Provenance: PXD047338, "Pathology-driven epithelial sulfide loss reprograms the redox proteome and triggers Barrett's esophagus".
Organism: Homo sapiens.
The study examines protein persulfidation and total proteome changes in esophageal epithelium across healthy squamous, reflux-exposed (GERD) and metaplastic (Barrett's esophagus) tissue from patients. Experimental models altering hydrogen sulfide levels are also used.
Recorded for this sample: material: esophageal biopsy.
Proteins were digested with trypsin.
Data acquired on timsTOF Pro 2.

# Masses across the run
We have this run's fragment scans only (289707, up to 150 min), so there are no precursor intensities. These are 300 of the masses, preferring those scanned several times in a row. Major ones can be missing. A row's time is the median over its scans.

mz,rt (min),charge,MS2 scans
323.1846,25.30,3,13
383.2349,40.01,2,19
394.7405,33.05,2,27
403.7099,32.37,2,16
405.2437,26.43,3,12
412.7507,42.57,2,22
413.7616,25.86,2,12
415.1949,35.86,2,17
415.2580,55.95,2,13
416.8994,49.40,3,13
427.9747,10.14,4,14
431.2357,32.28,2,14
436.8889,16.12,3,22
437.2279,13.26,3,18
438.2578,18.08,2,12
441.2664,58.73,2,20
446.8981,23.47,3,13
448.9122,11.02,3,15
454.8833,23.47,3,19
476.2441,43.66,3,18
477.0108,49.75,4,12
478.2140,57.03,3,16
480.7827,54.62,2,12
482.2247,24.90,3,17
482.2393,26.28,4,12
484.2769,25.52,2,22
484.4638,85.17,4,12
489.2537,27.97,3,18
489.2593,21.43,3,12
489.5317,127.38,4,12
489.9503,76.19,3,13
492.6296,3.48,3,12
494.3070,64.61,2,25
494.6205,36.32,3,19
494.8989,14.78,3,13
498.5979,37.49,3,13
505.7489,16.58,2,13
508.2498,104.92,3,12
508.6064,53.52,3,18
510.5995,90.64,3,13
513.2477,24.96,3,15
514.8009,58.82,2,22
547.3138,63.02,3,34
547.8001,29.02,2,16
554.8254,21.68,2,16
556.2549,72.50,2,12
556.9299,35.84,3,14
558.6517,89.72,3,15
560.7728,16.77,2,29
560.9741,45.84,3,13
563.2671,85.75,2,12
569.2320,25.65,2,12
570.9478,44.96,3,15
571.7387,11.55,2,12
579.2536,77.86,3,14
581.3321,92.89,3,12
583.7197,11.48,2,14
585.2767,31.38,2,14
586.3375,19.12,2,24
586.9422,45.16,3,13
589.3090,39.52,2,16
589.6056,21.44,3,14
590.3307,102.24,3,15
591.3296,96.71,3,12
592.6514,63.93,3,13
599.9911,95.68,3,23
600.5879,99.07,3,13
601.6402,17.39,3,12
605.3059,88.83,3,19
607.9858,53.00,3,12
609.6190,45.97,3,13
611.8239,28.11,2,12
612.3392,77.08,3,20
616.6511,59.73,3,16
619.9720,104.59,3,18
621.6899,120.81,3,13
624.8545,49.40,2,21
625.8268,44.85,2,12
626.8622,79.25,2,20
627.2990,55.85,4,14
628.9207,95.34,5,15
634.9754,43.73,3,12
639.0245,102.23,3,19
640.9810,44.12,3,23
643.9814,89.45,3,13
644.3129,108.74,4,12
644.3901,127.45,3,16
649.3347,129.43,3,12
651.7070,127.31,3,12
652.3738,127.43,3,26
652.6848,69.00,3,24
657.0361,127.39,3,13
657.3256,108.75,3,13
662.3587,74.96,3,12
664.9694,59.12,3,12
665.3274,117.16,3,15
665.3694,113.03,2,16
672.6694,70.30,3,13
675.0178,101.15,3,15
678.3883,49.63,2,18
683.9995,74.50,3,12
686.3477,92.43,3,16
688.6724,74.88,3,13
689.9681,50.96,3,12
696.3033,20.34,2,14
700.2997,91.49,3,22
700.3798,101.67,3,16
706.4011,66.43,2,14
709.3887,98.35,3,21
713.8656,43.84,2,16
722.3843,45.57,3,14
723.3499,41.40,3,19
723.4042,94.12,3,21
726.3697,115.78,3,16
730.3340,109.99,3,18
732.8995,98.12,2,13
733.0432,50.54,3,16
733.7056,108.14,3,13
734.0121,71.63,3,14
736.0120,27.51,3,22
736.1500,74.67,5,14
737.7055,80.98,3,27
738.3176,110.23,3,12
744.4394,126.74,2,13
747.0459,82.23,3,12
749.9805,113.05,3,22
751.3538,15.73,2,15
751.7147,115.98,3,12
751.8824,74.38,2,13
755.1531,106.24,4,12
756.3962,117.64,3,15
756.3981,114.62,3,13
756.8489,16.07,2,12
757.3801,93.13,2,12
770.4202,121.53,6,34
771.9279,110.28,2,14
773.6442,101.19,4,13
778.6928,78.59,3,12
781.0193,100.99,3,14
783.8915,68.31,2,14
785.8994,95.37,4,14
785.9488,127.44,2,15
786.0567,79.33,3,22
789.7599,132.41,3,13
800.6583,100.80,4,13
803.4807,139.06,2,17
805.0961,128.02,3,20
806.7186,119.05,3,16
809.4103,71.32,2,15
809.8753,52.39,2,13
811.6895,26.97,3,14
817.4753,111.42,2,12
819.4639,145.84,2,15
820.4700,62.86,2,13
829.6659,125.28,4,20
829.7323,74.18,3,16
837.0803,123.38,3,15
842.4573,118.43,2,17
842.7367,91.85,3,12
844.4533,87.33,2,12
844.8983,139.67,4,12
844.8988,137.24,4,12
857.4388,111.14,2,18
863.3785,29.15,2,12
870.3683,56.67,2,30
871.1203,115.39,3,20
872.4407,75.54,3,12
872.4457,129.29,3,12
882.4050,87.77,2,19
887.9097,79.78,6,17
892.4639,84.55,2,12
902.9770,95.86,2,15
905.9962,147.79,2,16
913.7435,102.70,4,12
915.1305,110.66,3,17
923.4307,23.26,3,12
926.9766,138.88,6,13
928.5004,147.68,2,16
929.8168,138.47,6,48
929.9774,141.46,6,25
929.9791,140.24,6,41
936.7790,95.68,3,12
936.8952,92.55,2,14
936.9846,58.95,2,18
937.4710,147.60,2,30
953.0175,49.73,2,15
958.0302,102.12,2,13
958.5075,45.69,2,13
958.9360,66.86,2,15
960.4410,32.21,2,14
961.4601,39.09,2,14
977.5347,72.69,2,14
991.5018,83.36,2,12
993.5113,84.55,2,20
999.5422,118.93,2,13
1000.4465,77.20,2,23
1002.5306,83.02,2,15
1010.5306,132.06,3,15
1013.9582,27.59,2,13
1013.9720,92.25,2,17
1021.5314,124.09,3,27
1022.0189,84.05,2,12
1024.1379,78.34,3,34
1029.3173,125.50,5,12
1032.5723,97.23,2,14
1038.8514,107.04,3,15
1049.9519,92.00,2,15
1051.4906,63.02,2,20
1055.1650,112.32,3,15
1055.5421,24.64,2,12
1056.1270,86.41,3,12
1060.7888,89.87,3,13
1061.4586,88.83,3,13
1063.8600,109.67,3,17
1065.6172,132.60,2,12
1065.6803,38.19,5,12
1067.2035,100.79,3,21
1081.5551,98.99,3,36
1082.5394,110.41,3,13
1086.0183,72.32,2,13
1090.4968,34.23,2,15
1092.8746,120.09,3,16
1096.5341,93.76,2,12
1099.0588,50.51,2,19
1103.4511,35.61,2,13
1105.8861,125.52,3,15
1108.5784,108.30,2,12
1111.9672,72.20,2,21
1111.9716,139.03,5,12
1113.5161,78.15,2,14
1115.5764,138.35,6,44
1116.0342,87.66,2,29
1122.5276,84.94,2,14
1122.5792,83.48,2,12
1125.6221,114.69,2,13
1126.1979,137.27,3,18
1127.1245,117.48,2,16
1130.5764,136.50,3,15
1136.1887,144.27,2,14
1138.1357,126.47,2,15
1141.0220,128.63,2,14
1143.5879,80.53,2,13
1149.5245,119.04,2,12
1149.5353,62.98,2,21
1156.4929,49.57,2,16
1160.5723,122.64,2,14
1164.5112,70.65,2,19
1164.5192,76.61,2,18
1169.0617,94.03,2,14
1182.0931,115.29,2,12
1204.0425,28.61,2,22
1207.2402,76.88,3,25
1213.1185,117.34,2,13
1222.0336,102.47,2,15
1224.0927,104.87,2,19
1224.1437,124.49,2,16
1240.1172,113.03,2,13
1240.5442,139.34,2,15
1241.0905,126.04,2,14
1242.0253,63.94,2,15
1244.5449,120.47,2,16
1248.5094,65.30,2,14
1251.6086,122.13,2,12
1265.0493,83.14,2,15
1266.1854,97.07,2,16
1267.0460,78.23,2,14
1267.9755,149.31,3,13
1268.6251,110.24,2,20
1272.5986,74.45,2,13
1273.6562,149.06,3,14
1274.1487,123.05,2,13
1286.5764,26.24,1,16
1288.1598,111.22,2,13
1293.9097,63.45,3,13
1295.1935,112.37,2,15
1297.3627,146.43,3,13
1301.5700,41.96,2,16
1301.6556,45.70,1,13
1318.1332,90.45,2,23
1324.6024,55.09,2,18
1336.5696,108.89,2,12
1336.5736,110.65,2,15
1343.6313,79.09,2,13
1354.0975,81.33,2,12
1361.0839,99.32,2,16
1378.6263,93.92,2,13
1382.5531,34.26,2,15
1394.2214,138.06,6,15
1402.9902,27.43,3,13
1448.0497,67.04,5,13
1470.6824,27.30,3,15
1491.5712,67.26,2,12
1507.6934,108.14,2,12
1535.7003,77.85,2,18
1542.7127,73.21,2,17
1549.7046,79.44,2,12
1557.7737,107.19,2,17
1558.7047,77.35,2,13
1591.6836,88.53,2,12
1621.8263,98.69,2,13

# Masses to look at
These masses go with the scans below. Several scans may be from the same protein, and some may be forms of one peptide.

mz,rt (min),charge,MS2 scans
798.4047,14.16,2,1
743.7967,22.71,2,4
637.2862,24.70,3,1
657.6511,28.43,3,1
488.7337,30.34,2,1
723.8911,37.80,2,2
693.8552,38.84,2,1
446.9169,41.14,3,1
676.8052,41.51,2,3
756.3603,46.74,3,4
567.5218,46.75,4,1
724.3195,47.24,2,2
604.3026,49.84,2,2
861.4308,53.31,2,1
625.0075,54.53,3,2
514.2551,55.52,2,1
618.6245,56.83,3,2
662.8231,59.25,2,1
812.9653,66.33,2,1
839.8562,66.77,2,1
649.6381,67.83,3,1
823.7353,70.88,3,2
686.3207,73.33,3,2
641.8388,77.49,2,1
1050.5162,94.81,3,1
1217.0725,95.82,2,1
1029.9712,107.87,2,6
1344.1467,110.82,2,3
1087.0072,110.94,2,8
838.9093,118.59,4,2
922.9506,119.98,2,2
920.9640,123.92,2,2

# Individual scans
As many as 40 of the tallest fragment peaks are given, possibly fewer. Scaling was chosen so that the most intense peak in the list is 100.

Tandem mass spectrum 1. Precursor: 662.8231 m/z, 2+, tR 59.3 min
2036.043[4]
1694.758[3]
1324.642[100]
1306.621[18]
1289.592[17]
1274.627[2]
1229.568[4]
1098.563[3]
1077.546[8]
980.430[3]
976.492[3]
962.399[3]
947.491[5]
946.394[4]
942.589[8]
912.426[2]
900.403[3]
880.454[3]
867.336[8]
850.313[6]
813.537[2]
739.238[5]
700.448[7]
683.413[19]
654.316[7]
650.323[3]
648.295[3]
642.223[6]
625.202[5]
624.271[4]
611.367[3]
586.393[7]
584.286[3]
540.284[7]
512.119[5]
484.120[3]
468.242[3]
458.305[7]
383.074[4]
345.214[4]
Peaks accounted for:
- 458.305: y4
- 586.393: y5
- 700.448: y6
- 813.537: y7
- 942.589: y8
- 383.074: b3
- 512.119: b4
- 625.202: b5
- 739.238: b6
- 867.336: b7
- 980.430: b8
- 683.413: y6-NH3
- 850.313: b7-NH3
- 962.399: b8-H2O
- 484.120: a4
- 654.316: parent-NH3++
- 1324.642: parent
ID: NDEELNKLLGR, carrying an aluminium ion in place of three protons (+23.958 Da) at an undetermined site (prob. 90%)

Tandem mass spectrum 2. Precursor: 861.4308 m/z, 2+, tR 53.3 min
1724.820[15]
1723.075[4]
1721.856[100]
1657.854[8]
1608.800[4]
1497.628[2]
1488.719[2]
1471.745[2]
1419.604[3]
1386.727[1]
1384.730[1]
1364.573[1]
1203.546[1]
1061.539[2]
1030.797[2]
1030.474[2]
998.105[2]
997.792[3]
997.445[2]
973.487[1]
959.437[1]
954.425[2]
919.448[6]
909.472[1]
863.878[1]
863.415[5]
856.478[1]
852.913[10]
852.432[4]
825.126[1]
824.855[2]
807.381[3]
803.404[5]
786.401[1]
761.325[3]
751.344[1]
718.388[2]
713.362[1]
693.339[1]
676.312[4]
Peaks accounted for:
- 803.404: y7
- 973.487: y9
- 1384.730: y13
- 1471.745: y14
- 1608.800: y15
- 919.448: b9
- 1203.546: b12-NH3
- 852.432: parent-H2O++
- 852.913: parent-NH3++
- 1721.856: parent
ID: (ac)-AHSPVQSGLPGM(ox)QNLK (prob. 90%)

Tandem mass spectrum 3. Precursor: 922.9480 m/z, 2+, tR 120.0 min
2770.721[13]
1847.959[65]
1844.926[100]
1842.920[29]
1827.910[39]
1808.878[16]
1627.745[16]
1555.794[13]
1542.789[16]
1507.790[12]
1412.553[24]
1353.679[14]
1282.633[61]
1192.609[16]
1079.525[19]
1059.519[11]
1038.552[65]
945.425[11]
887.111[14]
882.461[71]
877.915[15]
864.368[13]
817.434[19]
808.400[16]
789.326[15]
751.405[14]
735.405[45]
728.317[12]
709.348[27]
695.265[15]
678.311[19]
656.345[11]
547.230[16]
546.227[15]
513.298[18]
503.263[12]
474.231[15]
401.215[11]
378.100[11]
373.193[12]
Peaks accounted for:
- 735.405: y6
- 882.461: y7
- 1038.552: y9
- 1282.633: y11
- 1353.679: y12
- 678.311: b6
- 864.368: b8
- 1627.745: y14-NH3
- 373.193: b3-H2O
- 474.231: b4-H2O
- 789.326: b7-H2O
- 945.425: b9-H2O
ID: LSW(kyn)TADEGVFDNFVLK (prob. 40%); none of these (prob. 60%)

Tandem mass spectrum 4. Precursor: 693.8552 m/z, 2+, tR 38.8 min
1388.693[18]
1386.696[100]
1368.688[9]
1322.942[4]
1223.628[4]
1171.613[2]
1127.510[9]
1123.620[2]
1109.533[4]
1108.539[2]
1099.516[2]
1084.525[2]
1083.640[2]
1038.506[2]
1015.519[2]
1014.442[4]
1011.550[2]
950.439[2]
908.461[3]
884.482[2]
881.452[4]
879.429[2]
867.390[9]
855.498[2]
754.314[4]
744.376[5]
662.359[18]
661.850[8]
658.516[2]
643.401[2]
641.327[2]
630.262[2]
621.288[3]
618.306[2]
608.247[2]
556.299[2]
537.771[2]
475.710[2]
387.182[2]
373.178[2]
Peaks accounted for:
- 373.178: b3
- 754.314: b6
- 867.390: b7
- 1014.442: b8
- 1127.510: b9
- 1099.516: a9
- 661.850: parent-CH4SO++
- 1386.696: parent
ID: RTDEHDLM(ox)LLK (prob. 90%)

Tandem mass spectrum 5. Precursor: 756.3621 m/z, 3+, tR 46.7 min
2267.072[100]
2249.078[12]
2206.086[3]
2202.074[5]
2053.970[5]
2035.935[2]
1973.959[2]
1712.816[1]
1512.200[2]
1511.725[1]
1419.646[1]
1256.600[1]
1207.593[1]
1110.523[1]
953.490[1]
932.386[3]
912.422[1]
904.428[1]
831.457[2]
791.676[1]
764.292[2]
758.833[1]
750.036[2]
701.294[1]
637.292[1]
Peaks accounted for:
- 1207.593: y11
- 2053.970: y19
- 764.292: b7
- 932.386: b9
- 2035.935: y19-H2O
- 1419.646: b13-H2O
- 2267.072: parent
ID: RGDM(ox)SSNPAKETFTTGLDAPR (prob. 60%); none of these (prob. 40%)

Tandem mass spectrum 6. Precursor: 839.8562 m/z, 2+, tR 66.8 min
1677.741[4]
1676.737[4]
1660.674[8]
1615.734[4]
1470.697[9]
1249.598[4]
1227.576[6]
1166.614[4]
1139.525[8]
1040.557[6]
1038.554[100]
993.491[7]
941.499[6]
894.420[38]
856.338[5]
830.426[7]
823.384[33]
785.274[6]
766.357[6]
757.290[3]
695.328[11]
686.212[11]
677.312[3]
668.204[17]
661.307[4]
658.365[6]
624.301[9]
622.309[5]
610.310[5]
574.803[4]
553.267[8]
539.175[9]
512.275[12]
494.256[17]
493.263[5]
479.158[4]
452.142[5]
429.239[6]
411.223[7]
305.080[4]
Peaks accounted for:
- 553.267: y4
- 624.301: y5
- 695.328: y6
- 766.357: y7
- 823.384: y8
- 894.420: y9
- 993.491: y10
- 1227.576: y12
- 305.080: b2
- 452.142: b3
- 539.175: b4
- 686.212: b5
- 785.274: b6
- 677.312: y6-H2O
- 668.204: b5-H2O
ID: (ac)-M(ox)DFSM(ox)VAGAAAYNEK (prob. 99%)

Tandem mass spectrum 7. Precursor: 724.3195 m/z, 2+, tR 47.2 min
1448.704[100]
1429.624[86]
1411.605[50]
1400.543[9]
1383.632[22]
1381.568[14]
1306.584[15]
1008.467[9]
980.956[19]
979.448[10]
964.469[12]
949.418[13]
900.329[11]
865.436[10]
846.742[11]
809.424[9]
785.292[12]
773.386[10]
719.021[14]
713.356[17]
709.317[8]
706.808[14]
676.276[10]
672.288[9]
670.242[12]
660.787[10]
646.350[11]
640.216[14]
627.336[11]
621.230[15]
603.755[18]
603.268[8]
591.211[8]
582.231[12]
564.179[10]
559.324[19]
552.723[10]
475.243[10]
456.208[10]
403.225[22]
Peaks accounted for: none made
ID: unidentified

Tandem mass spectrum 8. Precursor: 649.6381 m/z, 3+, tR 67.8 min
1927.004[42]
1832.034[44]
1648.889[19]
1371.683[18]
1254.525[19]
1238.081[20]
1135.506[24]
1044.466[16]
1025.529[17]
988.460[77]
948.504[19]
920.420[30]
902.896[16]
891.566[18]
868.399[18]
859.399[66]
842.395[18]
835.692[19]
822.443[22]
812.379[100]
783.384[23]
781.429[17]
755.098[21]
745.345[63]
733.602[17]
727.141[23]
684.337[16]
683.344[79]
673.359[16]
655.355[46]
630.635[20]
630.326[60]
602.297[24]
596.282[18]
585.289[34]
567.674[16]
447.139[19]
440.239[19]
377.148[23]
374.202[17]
Peaks accounted for:
- 630.326: y7
- 745.345: y8
- 859.399: y9
- 988.460: y10
- 1135.506: y11
- 683.344: b6
- 812.379: b7
- 655.355: a6
ID: HDIAFVEFENDGQAGAAR (prob. 90%)

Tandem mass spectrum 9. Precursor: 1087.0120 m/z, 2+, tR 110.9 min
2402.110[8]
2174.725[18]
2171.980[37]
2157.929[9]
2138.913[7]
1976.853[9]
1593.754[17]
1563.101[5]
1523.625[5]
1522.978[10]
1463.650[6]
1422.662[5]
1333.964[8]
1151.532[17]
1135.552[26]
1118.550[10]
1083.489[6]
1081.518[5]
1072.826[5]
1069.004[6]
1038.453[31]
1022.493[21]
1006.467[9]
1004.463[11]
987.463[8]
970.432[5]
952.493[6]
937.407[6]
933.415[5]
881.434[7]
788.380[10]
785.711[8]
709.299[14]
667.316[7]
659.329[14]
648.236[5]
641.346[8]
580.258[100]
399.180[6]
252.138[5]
Peaks accounted for:
- 580.258: y5
- 709.299: y6
- 937.407: y8
- 1038.453: y9
- 1151.532: y10
- 659.329: b7
- 788.380: b8
- 1135.552: b11
- 1593.754: b15
- 933.415: b9-H2O
- 1004.463: b10-H2O
ID: TVSGNTVEYALTDLEPATEY (prob. 90%)

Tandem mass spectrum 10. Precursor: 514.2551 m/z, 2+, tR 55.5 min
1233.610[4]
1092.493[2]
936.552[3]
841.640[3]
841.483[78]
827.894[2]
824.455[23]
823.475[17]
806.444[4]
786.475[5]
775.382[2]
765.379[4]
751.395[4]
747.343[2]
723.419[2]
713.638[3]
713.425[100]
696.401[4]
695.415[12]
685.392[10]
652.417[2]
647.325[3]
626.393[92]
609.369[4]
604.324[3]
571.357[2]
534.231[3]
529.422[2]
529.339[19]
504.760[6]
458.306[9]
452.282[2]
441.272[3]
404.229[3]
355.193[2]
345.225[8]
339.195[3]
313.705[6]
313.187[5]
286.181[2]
Peaks accounted for: none made
ID: no confident match

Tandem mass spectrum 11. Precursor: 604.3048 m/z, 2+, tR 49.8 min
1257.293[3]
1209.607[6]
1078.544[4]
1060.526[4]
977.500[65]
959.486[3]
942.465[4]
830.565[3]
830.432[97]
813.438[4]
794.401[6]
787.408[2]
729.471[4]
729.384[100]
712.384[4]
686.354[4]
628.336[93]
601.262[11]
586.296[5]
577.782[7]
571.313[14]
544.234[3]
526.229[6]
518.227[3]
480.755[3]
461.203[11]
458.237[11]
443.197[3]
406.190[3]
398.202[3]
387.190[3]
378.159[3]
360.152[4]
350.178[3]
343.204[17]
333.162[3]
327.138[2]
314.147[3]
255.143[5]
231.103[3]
Peaks accounted for:
- 343.204: y3
- 458.237: y4
- 571.313: y5
- 628.336: y6
- 729.384: y7
- 830.432: y8
- 977.500: y9
- 1078.544: y10
- 378.159: b3
- 255.143: y2-NH3
- 959.486: y9-H2O
- 1060.526: y10-H2O
- 360.152: b3-H2O
- 461.203: b4-H2O
ID: ETFTTGLDAPR (prob. 90%)

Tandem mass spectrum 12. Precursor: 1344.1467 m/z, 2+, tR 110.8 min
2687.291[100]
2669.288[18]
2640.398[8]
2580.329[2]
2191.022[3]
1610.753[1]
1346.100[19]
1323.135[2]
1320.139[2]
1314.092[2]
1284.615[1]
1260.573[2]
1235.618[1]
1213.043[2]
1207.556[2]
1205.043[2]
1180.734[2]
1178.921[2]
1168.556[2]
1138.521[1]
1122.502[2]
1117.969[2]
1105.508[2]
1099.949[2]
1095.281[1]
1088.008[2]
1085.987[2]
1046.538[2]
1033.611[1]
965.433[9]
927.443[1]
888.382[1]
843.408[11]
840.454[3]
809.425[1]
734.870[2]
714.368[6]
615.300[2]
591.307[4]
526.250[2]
Peaks accounted for:
- 965.433: y9
- 714.368: b7
- 843.408: b8
- 1168.556: b11
- 1235.618: y23-NH3++
- 2687.291: parent
ID: AEIVTEAEPEVDNLLVSDATPDGFR (prob. 60%); none of these (prob. 40%)

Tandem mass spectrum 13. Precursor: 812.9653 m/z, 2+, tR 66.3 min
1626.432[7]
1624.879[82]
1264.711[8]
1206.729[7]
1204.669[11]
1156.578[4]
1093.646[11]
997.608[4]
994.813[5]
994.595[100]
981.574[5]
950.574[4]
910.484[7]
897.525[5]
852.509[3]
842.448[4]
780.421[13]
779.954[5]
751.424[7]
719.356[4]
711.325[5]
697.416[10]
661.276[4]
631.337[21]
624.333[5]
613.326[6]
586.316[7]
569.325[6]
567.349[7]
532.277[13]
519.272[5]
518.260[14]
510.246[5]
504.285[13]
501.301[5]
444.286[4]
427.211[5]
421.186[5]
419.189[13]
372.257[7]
Peaks accounted for:
- 372.257: y3
- 697.416: y6
- 897.525: y8
- 994.595: y9
- 1093.646: y10
- 1206.729: y11
- 419.189: b4
- 532.277: b5
- 631.337: b6
- 613.326: b6-H2O
- 910.484: b9-H2O
- 427.211: int(VTPE)
ID: LSAM(ox)LVPVTPEVKPK (prob. 90%)

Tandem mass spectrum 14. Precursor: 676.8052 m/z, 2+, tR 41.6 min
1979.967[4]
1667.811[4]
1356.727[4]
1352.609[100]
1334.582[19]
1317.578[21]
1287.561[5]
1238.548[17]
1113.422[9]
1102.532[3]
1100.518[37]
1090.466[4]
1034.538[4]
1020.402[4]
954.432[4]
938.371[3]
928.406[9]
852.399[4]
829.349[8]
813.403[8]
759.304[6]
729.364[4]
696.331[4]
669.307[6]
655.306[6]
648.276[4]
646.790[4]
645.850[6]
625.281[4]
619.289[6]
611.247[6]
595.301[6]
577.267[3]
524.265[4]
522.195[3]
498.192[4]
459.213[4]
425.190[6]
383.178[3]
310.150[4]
Peaks accounted for:
- 524.265: y4
- 595.301: y5
- 813.403: y7
- 1100.518: y10
- 619.289: y11++
- 829.349: b8
- 928.406: b9
- 522.195: b5-H2O
ID: DHGETAFAVYDK (prob. 99%)

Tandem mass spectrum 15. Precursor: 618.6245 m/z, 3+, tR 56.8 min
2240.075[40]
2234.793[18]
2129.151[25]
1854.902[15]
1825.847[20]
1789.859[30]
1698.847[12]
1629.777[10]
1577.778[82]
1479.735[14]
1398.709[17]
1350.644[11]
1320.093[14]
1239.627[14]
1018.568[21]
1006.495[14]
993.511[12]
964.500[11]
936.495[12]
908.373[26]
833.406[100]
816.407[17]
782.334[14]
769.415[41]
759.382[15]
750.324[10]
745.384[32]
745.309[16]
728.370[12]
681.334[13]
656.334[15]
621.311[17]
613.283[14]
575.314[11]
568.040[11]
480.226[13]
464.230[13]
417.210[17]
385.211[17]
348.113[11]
Peaks accounted for:
- 833.406: y7
- 417.210: y7++
- 1577.778: y13
- 745.309: b6
- 908.373: b7
- 745.384: int(PENKYL)
ID: M(ox)EPENKYLPELM(ox)AEK (prob. 90%)

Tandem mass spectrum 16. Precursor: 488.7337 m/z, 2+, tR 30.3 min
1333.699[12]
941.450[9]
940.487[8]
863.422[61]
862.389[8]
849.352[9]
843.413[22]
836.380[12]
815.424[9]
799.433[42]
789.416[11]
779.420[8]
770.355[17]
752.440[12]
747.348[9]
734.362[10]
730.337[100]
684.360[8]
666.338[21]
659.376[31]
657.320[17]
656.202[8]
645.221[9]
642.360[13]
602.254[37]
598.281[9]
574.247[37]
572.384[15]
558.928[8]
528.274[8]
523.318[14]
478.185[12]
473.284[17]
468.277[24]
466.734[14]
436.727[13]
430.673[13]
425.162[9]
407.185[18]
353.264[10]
Peaks accounted for:
- 468.277: b4
- 730.337: b6
- 843.413: b7
- 598.281: b5-NH3
ID: KLPEM(ox)DID (prob. 90%)

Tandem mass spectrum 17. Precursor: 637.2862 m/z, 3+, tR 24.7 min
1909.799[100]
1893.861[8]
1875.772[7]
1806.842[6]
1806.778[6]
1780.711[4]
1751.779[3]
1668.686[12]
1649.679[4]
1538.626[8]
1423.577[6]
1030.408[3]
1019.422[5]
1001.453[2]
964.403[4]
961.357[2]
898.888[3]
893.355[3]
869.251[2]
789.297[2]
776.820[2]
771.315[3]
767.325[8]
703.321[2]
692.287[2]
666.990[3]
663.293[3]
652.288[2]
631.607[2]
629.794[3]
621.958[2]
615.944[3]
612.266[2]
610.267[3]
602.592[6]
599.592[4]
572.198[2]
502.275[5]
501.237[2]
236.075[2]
Peaks accounted for:
- 652.288: y6
- 767.325: y7
- 1423.577: y12
- 1538.626: y13
- 893.355: b7
- 1030.408: b8
- 703.321: y7-CH4SO
- 1649.679: y14-H2O
- 692.287: b12-NH3++
- 615.944: parent-CH4SO+++
- 631.607: parent-NH3+++
- 1909.799: parent
ID: NKEDQYDHLDAADM(ox)TK (prob. 90%)

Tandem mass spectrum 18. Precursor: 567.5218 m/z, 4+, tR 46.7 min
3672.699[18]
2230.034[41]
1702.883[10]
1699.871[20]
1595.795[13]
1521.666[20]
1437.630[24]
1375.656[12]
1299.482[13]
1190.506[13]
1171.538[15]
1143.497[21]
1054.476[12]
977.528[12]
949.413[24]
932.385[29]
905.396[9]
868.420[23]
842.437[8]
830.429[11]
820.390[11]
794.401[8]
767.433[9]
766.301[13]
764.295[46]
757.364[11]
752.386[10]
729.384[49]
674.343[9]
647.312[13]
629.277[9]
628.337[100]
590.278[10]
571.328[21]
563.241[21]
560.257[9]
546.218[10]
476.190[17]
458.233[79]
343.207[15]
Relative to scan 11, the neutral mass is about 1059.46 Da heavier. Shared peaks include scan 11's y3, y4, y6, y7 and y8. Moved by the same mass: that scan's b3 to 1437.630 (b13 here).
Peaks accounted for:
- 343.207: y3
- 458.233: y4
- 628.337: y6
- 729.384: y7
- 830.429: y8
- 752.386: y14++
- 476.190: b4
- 764.295: b7
- 932.385: b9
- 1437.630: b13
- 1521.666: b14-NH3
- 674.343: int(PAKETF)
ID: RGDM(ox)SSNPAKETFTTGLDAPR (prob. 90%)

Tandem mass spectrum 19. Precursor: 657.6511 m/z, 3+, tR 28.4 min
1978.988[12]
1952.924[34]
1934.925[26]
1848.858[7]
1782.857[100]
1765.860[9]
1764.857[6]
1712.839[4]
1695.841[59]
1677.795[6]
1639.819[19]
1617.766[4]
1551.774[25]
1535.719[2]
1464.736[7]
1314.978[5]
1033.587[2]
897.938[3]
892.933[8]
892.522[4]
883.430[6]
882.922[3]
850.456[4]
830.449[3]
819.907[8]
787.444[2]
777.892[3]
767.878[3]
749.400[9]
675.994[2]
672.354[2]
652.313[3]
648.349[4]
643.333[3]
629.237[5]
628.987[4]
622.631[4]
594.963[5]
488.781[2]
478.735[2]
Peaks accounted for:
- 648.349: y6
- 749.400: y7
- 488.781: y9++
- 1033.587: y10
- 1464.736: y14
- 1551.774: y15
- 819.907: y16++
- 1695.841: y17
- 1782.857: y18
- 830.449: y8-H2O
- 767.878: y15-NH3++
- 1677.795: y17-H2O
- 1764.857: y18-H2O
- 1765.860: y18-NH3
- 882.922: y18-H2O++
- 883.430: y18-NH3++
ID: STSGSSNTDTGKVTGTLETK (prob. 90%)

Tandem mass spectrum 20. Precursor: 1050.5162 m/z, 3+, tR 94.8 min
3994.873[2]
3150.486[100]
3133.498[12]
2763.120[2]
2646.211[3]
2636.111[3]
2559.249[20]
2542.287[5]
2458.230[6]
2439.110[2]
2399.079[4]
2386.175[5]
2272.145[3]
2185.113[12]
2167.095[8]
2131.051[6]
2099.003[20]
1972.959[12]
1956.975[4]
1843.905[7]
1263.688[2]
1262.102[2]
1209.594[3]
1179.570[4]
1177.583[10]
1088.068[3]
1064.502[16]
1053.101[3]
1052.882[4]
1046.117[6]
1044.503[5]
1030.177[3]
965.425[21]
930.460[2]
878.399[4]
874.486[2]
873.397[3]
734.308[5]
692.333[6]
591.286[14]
Peaks accounted for:
- 591.286: y5
- 692.333: y6
- 878.399: y8
- 965.425: y9
- 1064.502: y10
- 1177.583: y11
- 930.460: b18++
- 1972.959: b19
- 2185.113: b21
- 2272.145: b22
- 2458.230: b24
- 2559.249: b25
- 1179.570: y22-H2O++
- 2167.095: b21-H2O
- 1044.503: parent-H2O+++
ID: TKTISATATTEAEPEVDNLLVSDATPDGFR (prob. 60%); none of these (prob. 40%)

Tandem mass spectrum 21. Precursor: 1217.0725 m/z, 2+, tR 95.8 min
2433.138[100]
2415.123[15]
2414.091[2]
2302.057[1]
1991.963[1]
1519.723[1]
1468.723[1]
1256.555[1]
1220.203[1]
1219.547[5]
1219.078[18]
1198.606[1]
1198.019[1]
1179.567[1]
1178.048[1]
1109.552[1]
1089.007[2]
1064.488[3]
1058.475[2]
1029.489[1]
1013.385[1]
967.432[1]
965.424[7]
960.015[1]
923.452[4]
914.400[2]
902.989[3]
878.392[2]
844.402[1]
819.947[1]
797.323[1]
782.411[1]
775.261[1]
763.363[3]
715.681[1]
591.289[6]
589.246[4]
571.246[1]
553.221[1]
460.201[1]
Peaks accounted for:
- 591.289: y5
- 763.363: y7
- 878.392: y8
- 965.424: y9
- 1064.488: y10
- 1519.723: y14
- 460.201: b5
- 589.246: b6
- 914.400: b9
- 1256.555: b12
- 1468.723: b14
- 797.323: b8-H2O
ID: ASTEAEPEVDNLLVSDATPDGFR (prob. 90%)

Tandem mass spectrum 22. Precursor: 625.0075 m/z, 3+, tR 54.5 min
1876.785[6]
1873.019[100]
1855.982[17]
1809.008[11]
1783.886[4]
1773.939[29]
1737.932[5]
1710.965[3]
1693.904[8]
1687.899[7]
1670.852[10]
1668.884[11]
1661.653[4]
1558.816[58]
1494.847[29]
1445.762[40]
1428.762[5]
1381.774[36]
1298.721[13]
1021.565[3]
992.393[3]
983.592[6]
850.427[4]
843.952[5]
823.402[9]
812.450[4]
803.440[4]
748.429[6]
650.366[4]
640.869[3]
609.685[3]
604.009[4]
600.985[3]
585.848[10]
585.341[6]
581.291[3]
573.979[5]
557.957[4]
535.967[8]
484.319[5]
Peaks accounted for:
- 484.319: y4
- 983.592: y8
- 585.341: y9++
- 1298.721: y10
- 1445.762: y11
- 1558.816: y12
- 843.952: y13++
- 1773.939: y14
- 640.869: y10-H2O++
- 1428.762: y11-NH3
- 1494.847: y12-CH4SO
- 1668.884: y13-H2O
ID: VSQLM(ox)EWTNKRPVIR (prob. 99%)

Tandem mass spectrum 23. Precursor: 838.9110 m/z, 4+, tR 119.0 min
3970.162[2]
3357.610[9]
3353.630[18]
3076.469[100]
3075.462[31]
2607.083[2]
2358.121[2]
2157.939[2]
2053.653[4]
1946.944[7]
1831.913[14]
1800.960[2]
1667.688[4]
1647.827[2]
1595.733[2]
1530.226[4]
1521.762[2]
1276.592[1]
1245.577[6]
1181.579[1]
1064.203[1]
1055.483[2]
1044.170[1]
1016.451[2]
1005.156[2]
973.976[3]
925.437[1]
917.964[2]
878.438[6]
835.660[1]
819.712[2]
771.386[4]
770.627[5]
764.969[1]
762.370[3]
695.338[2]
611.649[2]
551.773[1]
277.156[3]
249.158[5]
Peaks accounted for:
- 1647.827: y14
- 1831.913: y16
- 1946.944: y17
- 973.976: y17++
- 3076.469: y27
- 277.156: b2
- 695.338: b12-NH3++
- 1530.226: b27-H2O++
- 249.158: a2
ID: YLPELM(ox)AEKDSLDPSFTHAM(ox)QLLTAEIEK (prob. 60%); none of these (prob. 40%)

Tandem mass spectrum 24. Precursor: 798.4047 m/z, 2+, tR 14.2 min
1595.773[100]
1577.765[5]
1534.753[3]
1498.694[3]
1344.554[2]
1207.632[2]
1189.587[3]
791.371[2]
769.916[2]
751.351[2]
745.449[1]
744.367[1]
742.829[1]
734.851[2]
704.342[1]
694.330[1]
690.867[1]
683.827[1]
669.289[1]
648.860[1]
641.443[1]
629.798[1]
Peaks accounted for:
- 745.449: y6
- 1207.632: y10
ID: SETAPDSYKVQDKK (prob. 60%); none of these (prob. 40%)

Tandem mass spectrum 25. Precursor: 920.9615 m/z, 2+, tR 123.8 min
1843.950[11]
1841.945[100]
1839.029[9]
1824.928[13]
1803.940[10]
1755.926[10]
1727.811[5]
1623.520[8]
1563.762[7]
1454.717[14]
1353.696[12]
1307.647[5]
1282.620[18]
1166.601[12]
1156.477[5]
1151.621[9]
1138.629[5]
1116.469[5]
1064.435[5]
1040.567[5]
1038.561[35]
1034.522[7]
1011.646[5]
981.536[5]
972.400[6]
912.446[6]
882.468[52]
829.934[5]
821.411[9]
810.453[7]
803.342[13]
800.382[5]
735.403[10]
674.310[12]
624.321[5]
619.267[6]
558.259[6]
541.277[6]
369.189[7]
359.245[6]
Peaks accounted for:
- 735.403: y6
- 882.468: y7
- 981.536: y8
- 1038.561: y9
- 1282.620: y11
- 1454.717: y13
- 1727.811: y15
- 674.310: b6
- 803.342: b7
- 369.189: b3-H2O
- 541.277: b5-H2O
- 912.446: parent-NH3++
ID: LSWTADEGVFDNFVLK (prob. 99%)

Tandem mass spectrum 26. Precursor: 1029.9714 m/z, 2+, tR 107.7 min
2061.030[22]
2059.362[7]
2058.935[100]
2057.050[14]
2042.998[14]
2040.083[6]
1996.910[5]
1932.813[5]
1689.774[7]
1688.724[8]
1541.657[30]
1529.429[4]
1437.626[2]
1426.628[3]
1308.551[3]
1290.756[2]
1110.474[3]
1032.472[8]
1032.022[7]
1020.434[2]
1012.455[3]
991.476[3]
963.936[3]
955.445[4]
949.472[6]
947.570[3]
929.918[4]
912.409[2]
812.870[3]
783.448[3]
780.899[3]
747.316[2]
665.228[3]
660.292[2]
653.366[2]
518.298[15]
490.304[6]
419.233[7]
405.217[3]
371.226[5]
Peaks accounted for:
- 1110.474: y9
- 1541.657: y13
- 1688.724: y14
- 929.918: y16++
- 371.226: b4
- 518.298: b5
- 949.472: b9
- 490.304: a5
- 2058.935: parent
ID: VTGLFPGNYVESIM(ox)HYTD (prob. 60%); none of these (prob. 40%)

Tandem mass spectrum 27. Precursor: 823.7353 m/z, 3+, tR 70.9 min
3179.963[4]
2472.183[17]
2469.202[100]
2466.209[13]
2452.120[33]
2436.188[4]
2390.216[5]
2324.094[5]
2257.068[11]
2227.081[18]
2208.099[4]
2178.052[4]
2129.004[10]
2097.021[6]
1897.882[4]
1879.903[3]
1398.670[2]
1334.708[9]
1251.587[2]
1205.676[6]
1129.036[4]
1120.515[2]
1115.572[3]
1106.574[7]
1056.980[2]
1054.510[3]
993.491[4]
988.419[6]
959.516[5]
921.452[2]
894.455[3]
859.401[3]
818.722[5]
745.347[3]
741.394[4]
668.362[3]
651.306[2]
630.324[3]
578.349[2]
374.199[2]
Compared with scan 8, the neutral mass is about 522.29 Da heavier. Shared peaks include scan 8's y7, y8 and y9.
Peaks accounted for:
- 630.324: y7
- 745.347: y8
- 859.401: y9
- 2257.068: y21
- 1129.036: y21++
- 1205.676: b11
- 1334.708: b12
- 741.394: b13++
- 1120.515: y21-NH3++
- 1879.903: b17-NH3
- 2469.202: parent
ID: LVPGRHDIAFVEFENDGQAGAAR (prob. 90%)

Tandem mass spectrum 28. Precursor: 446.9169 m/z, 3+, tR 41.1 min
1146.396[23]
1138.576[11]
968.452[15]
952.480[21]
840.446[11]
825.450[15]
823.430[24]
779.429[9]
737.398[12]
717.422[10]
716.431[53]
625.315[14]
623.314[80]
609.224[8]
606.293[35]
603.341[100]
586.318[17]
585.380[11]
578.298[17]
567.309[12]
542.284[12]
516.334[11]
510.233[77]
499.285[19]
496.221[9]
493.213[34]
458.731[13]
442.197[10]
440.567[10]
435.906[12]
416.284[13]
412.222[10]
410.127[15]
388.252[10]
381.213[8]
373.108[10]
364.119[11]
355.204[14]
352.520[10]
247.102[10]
Peaks accounted for:
- 388.252: y3
- 603.341: y5
- 716.431: y6
- 510.233: b4
- 623.314: b5
- 823.430: b7
- 412.222: b7++
- 499.285: y4-NH3
- 586.318: y5-NH3
- 493.213: b4-NH3
- 247.102: b4-NH3++
- 606.293: b5-NH3
ID: KEHDILSQLQK (prob. 99%)

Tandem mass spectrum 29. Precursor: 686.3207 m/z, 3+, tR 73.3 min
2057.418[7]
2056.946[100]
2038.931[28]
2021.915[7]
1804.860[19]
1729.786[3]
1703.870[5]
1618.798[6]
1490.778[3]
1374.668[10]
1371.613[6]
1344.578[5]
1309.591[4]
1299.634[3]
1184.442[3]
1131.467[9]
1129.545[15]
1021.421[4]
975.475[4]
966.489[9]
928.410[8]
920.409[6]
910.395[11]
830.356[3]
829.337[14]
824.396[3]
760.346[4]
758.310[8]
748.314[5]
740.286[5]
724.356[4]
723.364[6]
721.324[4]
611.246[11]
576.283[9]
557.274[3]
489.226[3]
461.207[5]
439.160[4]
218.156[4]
Relative to scan 14, this peptide measures about 704.34 Da heavier. The peaks in common include scan 14's b8 and b9. Moved by the same mass: scan 14's y5 to 1299.634 (y12 here), y10 to 1804.860 (y17 here).
Peaks accounted for:
- 723.364: y7
- 966.489: y9
- 1129.545: y10
- 1299.634: y12
- 1618.798: y15
- 1804.860: y17
- 439.160: b4
- 611.246: b6
- 758.310: b7
- 829.337: b8
- 928.410: b9
- 920.409: b17++
- 740.286: b7-H2O
- 910.395: b9-H2O
- 2056.946: parent
ID: DHGETAFAVYDKFSVGDAK (prob. 99%)

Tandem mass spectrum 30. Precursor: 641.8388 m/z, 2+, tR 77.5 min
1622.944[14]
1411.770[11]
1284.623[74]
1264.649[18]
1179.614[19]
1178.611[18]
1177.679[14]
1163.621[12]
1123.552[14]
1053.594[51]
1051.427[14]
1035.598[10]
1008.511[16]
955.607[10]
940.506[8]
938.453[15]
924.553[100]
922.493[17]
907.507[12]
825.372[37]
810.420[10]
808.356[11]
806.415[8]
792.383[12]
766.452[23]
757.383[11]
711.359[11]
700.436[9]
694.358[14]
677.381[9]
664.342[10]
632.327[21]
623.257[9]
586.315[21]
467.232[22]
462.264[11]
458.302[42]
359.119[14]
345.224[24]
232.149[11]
Compared with scan 1, the neutral mass is about 41.97 Da lighter. Shared peaks include scan 1's y4 and y6. Shifted by that mass: that scan's b7 to 825.372, b8 to 938.453.
Peaks accounted for:
- 345.224: y3
- 458.302: y4
- 700.436: y6
- 924.553: y8
- 1053.594: y9
- 359.119: b3
- 825.372: b7
- 938.453: b8
- 1035.598: y9-H2O
- 808.356: b7-NH3
ID: NDEE(-h2o)LNKLLGR (prob. 85%); none of these (prob. 15%)

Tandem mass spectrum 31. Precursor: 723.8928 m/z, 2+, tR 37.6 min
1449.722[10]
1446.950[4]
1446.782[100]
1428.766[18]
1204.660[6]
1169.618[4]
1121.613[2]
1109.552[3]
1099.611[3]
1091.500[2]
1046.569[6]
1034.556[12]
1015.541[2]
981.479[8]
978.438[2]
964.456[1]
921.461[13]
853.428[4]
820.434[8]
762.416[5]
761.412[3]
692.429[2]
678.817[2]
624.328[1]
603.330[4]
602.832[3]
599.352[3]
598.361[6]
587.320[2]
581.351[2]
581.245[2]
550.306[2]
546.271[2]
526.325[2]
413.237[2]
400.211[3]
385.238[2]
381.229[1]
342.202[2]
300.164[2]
Peaks accounted for:
- 820.434: y7
- 921.461: y8
- 1034.556: y9
- 1204.660: y11
- 602.832: y11++
- 413.237: b4
- 526.325: b5
- 587.320: y5-H2O
- 1446.782: parent
ID: EIGILTTNKNTSR (prob. 90%)

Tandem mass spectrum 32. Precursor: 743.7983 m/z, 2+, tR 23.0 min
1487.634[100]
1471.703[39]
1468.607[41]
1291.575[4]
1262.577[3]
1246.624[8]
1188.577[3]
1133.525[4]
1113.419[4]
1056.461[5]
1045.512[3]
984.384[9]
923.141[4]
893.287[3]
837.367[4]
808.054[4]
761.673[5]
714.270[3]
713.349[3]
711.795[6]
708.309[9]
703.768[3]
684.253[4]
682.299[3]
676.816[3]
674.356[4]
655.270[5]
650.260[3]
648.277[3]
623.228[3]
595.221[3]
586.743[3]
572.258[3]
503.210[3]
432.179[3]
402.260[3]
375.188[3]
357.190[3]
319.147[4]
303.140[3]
Peaks accounted for:
- 708.309: y5
- 837.367: y6
- 984.384: y7
- 432.179: b4
- 503.210: b5
- 357.190: y3-H2O
ID: STNEAM(ox)EWM(ox)NNK (prob. 90%)

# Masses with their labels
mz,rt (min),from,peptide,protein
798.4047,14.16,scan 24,SETAPDSYKVQDKK (uncertain),"MAP7, if the peptide is right"
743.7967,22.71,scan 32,STNEAM(ox)EWM(ox)NNK,HSPA4
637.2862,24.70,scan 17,NKEDQYDHLDAADM(ox)TK,HSPA4
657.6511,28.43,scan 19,STSGSSNTDTGKVTGTLETK,VDAC2
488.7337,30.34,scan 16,KLPEM(ox)DID,HSPA4
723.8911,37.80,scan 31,EIGILTTNKNTSR,ABI1 (or a close relative)
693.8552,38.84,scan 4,RTDEHDLM(ox)LLK,KLK10
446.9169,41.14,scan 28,KEHDILSQLQK,PARP9
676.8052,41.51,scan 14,DHGETAFAVYDK,TNC
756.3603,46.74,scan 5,RGDM(ox)SSNPAKETFTTGLDAPR (uncertain),"TNC, if the peptide is right"
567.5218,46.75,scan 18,RGDM(ox)SSNPAKETFTTGLDAPR,TNC
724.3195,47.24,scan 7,unknown,-
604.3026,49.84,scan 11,ETFTTGLDAPR,TNC
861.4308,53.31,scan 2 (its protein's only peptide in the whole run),(ac)-AHSPVQSGLPGM(ox)QNLK,STK24 (rests on one peptide)
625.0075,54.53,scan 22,VSQLM(ox)EWTNKRPVIR,MAGT1
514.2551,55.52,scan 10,unknown,-
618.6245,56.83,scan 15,M(ox)EPENKYLPELM(ox)AEK,KHDRBS1
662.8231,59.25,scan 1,NDEELNKLLGR + an aluminium ion in place of three protons (+23.958 Da) (site open),H2AC4 (or a close relative)
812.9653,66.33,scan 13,LSAM(ox)LVPVTPEVKPK,HMGN5
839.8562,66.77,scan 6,(ac)-M(ox)DFSM(ox)VAGAAAYNEK,PARP9
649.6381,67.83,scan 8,HDIAFVEFENDGQAGAAR,SNRPB2
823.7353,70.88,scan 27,LVPGRHDIAFVEFENDGQAGAAR,SNRPB2
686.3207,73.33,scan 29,DHGETAFAVYDKFSVGDAK,TNC
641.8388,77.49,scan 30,NDEE(-h2o)LNKLLGR,H2AC4 (or a close relative)
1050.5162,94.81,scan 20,TKTISATATTEAEPEVDNLLVSDATPDGFR (uncertain),"a variant or close relative of TNC, if the peptide is right"
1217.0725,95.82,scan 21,ASTEAEPEVDNLLVSDATPDGFR,a variant or close relative of TNC
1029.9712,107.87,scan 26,VTGLFPGNYVESIM(ox)HYTD (uncertain),"ABI1, if the peptide is right"
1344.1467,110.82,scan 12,AEIVTEAEPEVDNLLVSDATPDGFR (uncertain),"TNC, if the peptide is right"
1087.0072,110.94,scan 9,TVSGNTVEYALTDLEPATEY,TNC
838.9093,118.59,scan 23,YLPELM(ox)AEKDSLDPSFTHAM(ox)QLLTAEIEK (uncertain),"KHDRBS1, if the peptide is right"
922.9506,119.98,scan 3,LSW(kyn)TADEGVFDNFVLK (only a guess),"TNC, if the peptide is right"
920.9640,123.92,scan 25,LSWTADEGVFDNFVLK,TNC

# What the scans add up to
- Scans 6 and 28: 2 peptides of Protein mono-ADP-ribosyltransferase PARP9 (PARP9, Q8IXQ6). These scans cover residues 1-15 and 557-567 of its 854 residues.
- Scans 8 and 27: 2 peptides of U2 small nuclear ribonucleoprotein B'' (SNRPB2, P08579). These scans cover residues 182-204 of its 225 residues.
- Scans 9, 11, 14, 18, 21, 25 and 29: 7 peptides of Tenascin (TNC, P24821) or of its close relatives. Scans 3, 5, 12 and 20 may belong here too.
- Scans 16, 17 and 32: 3 peptides of Heat shock 70 kDa protein 4 (HSPA4, P34932). These scans cover residues 718-733, 737-748 and 833-840 of its 840 residues.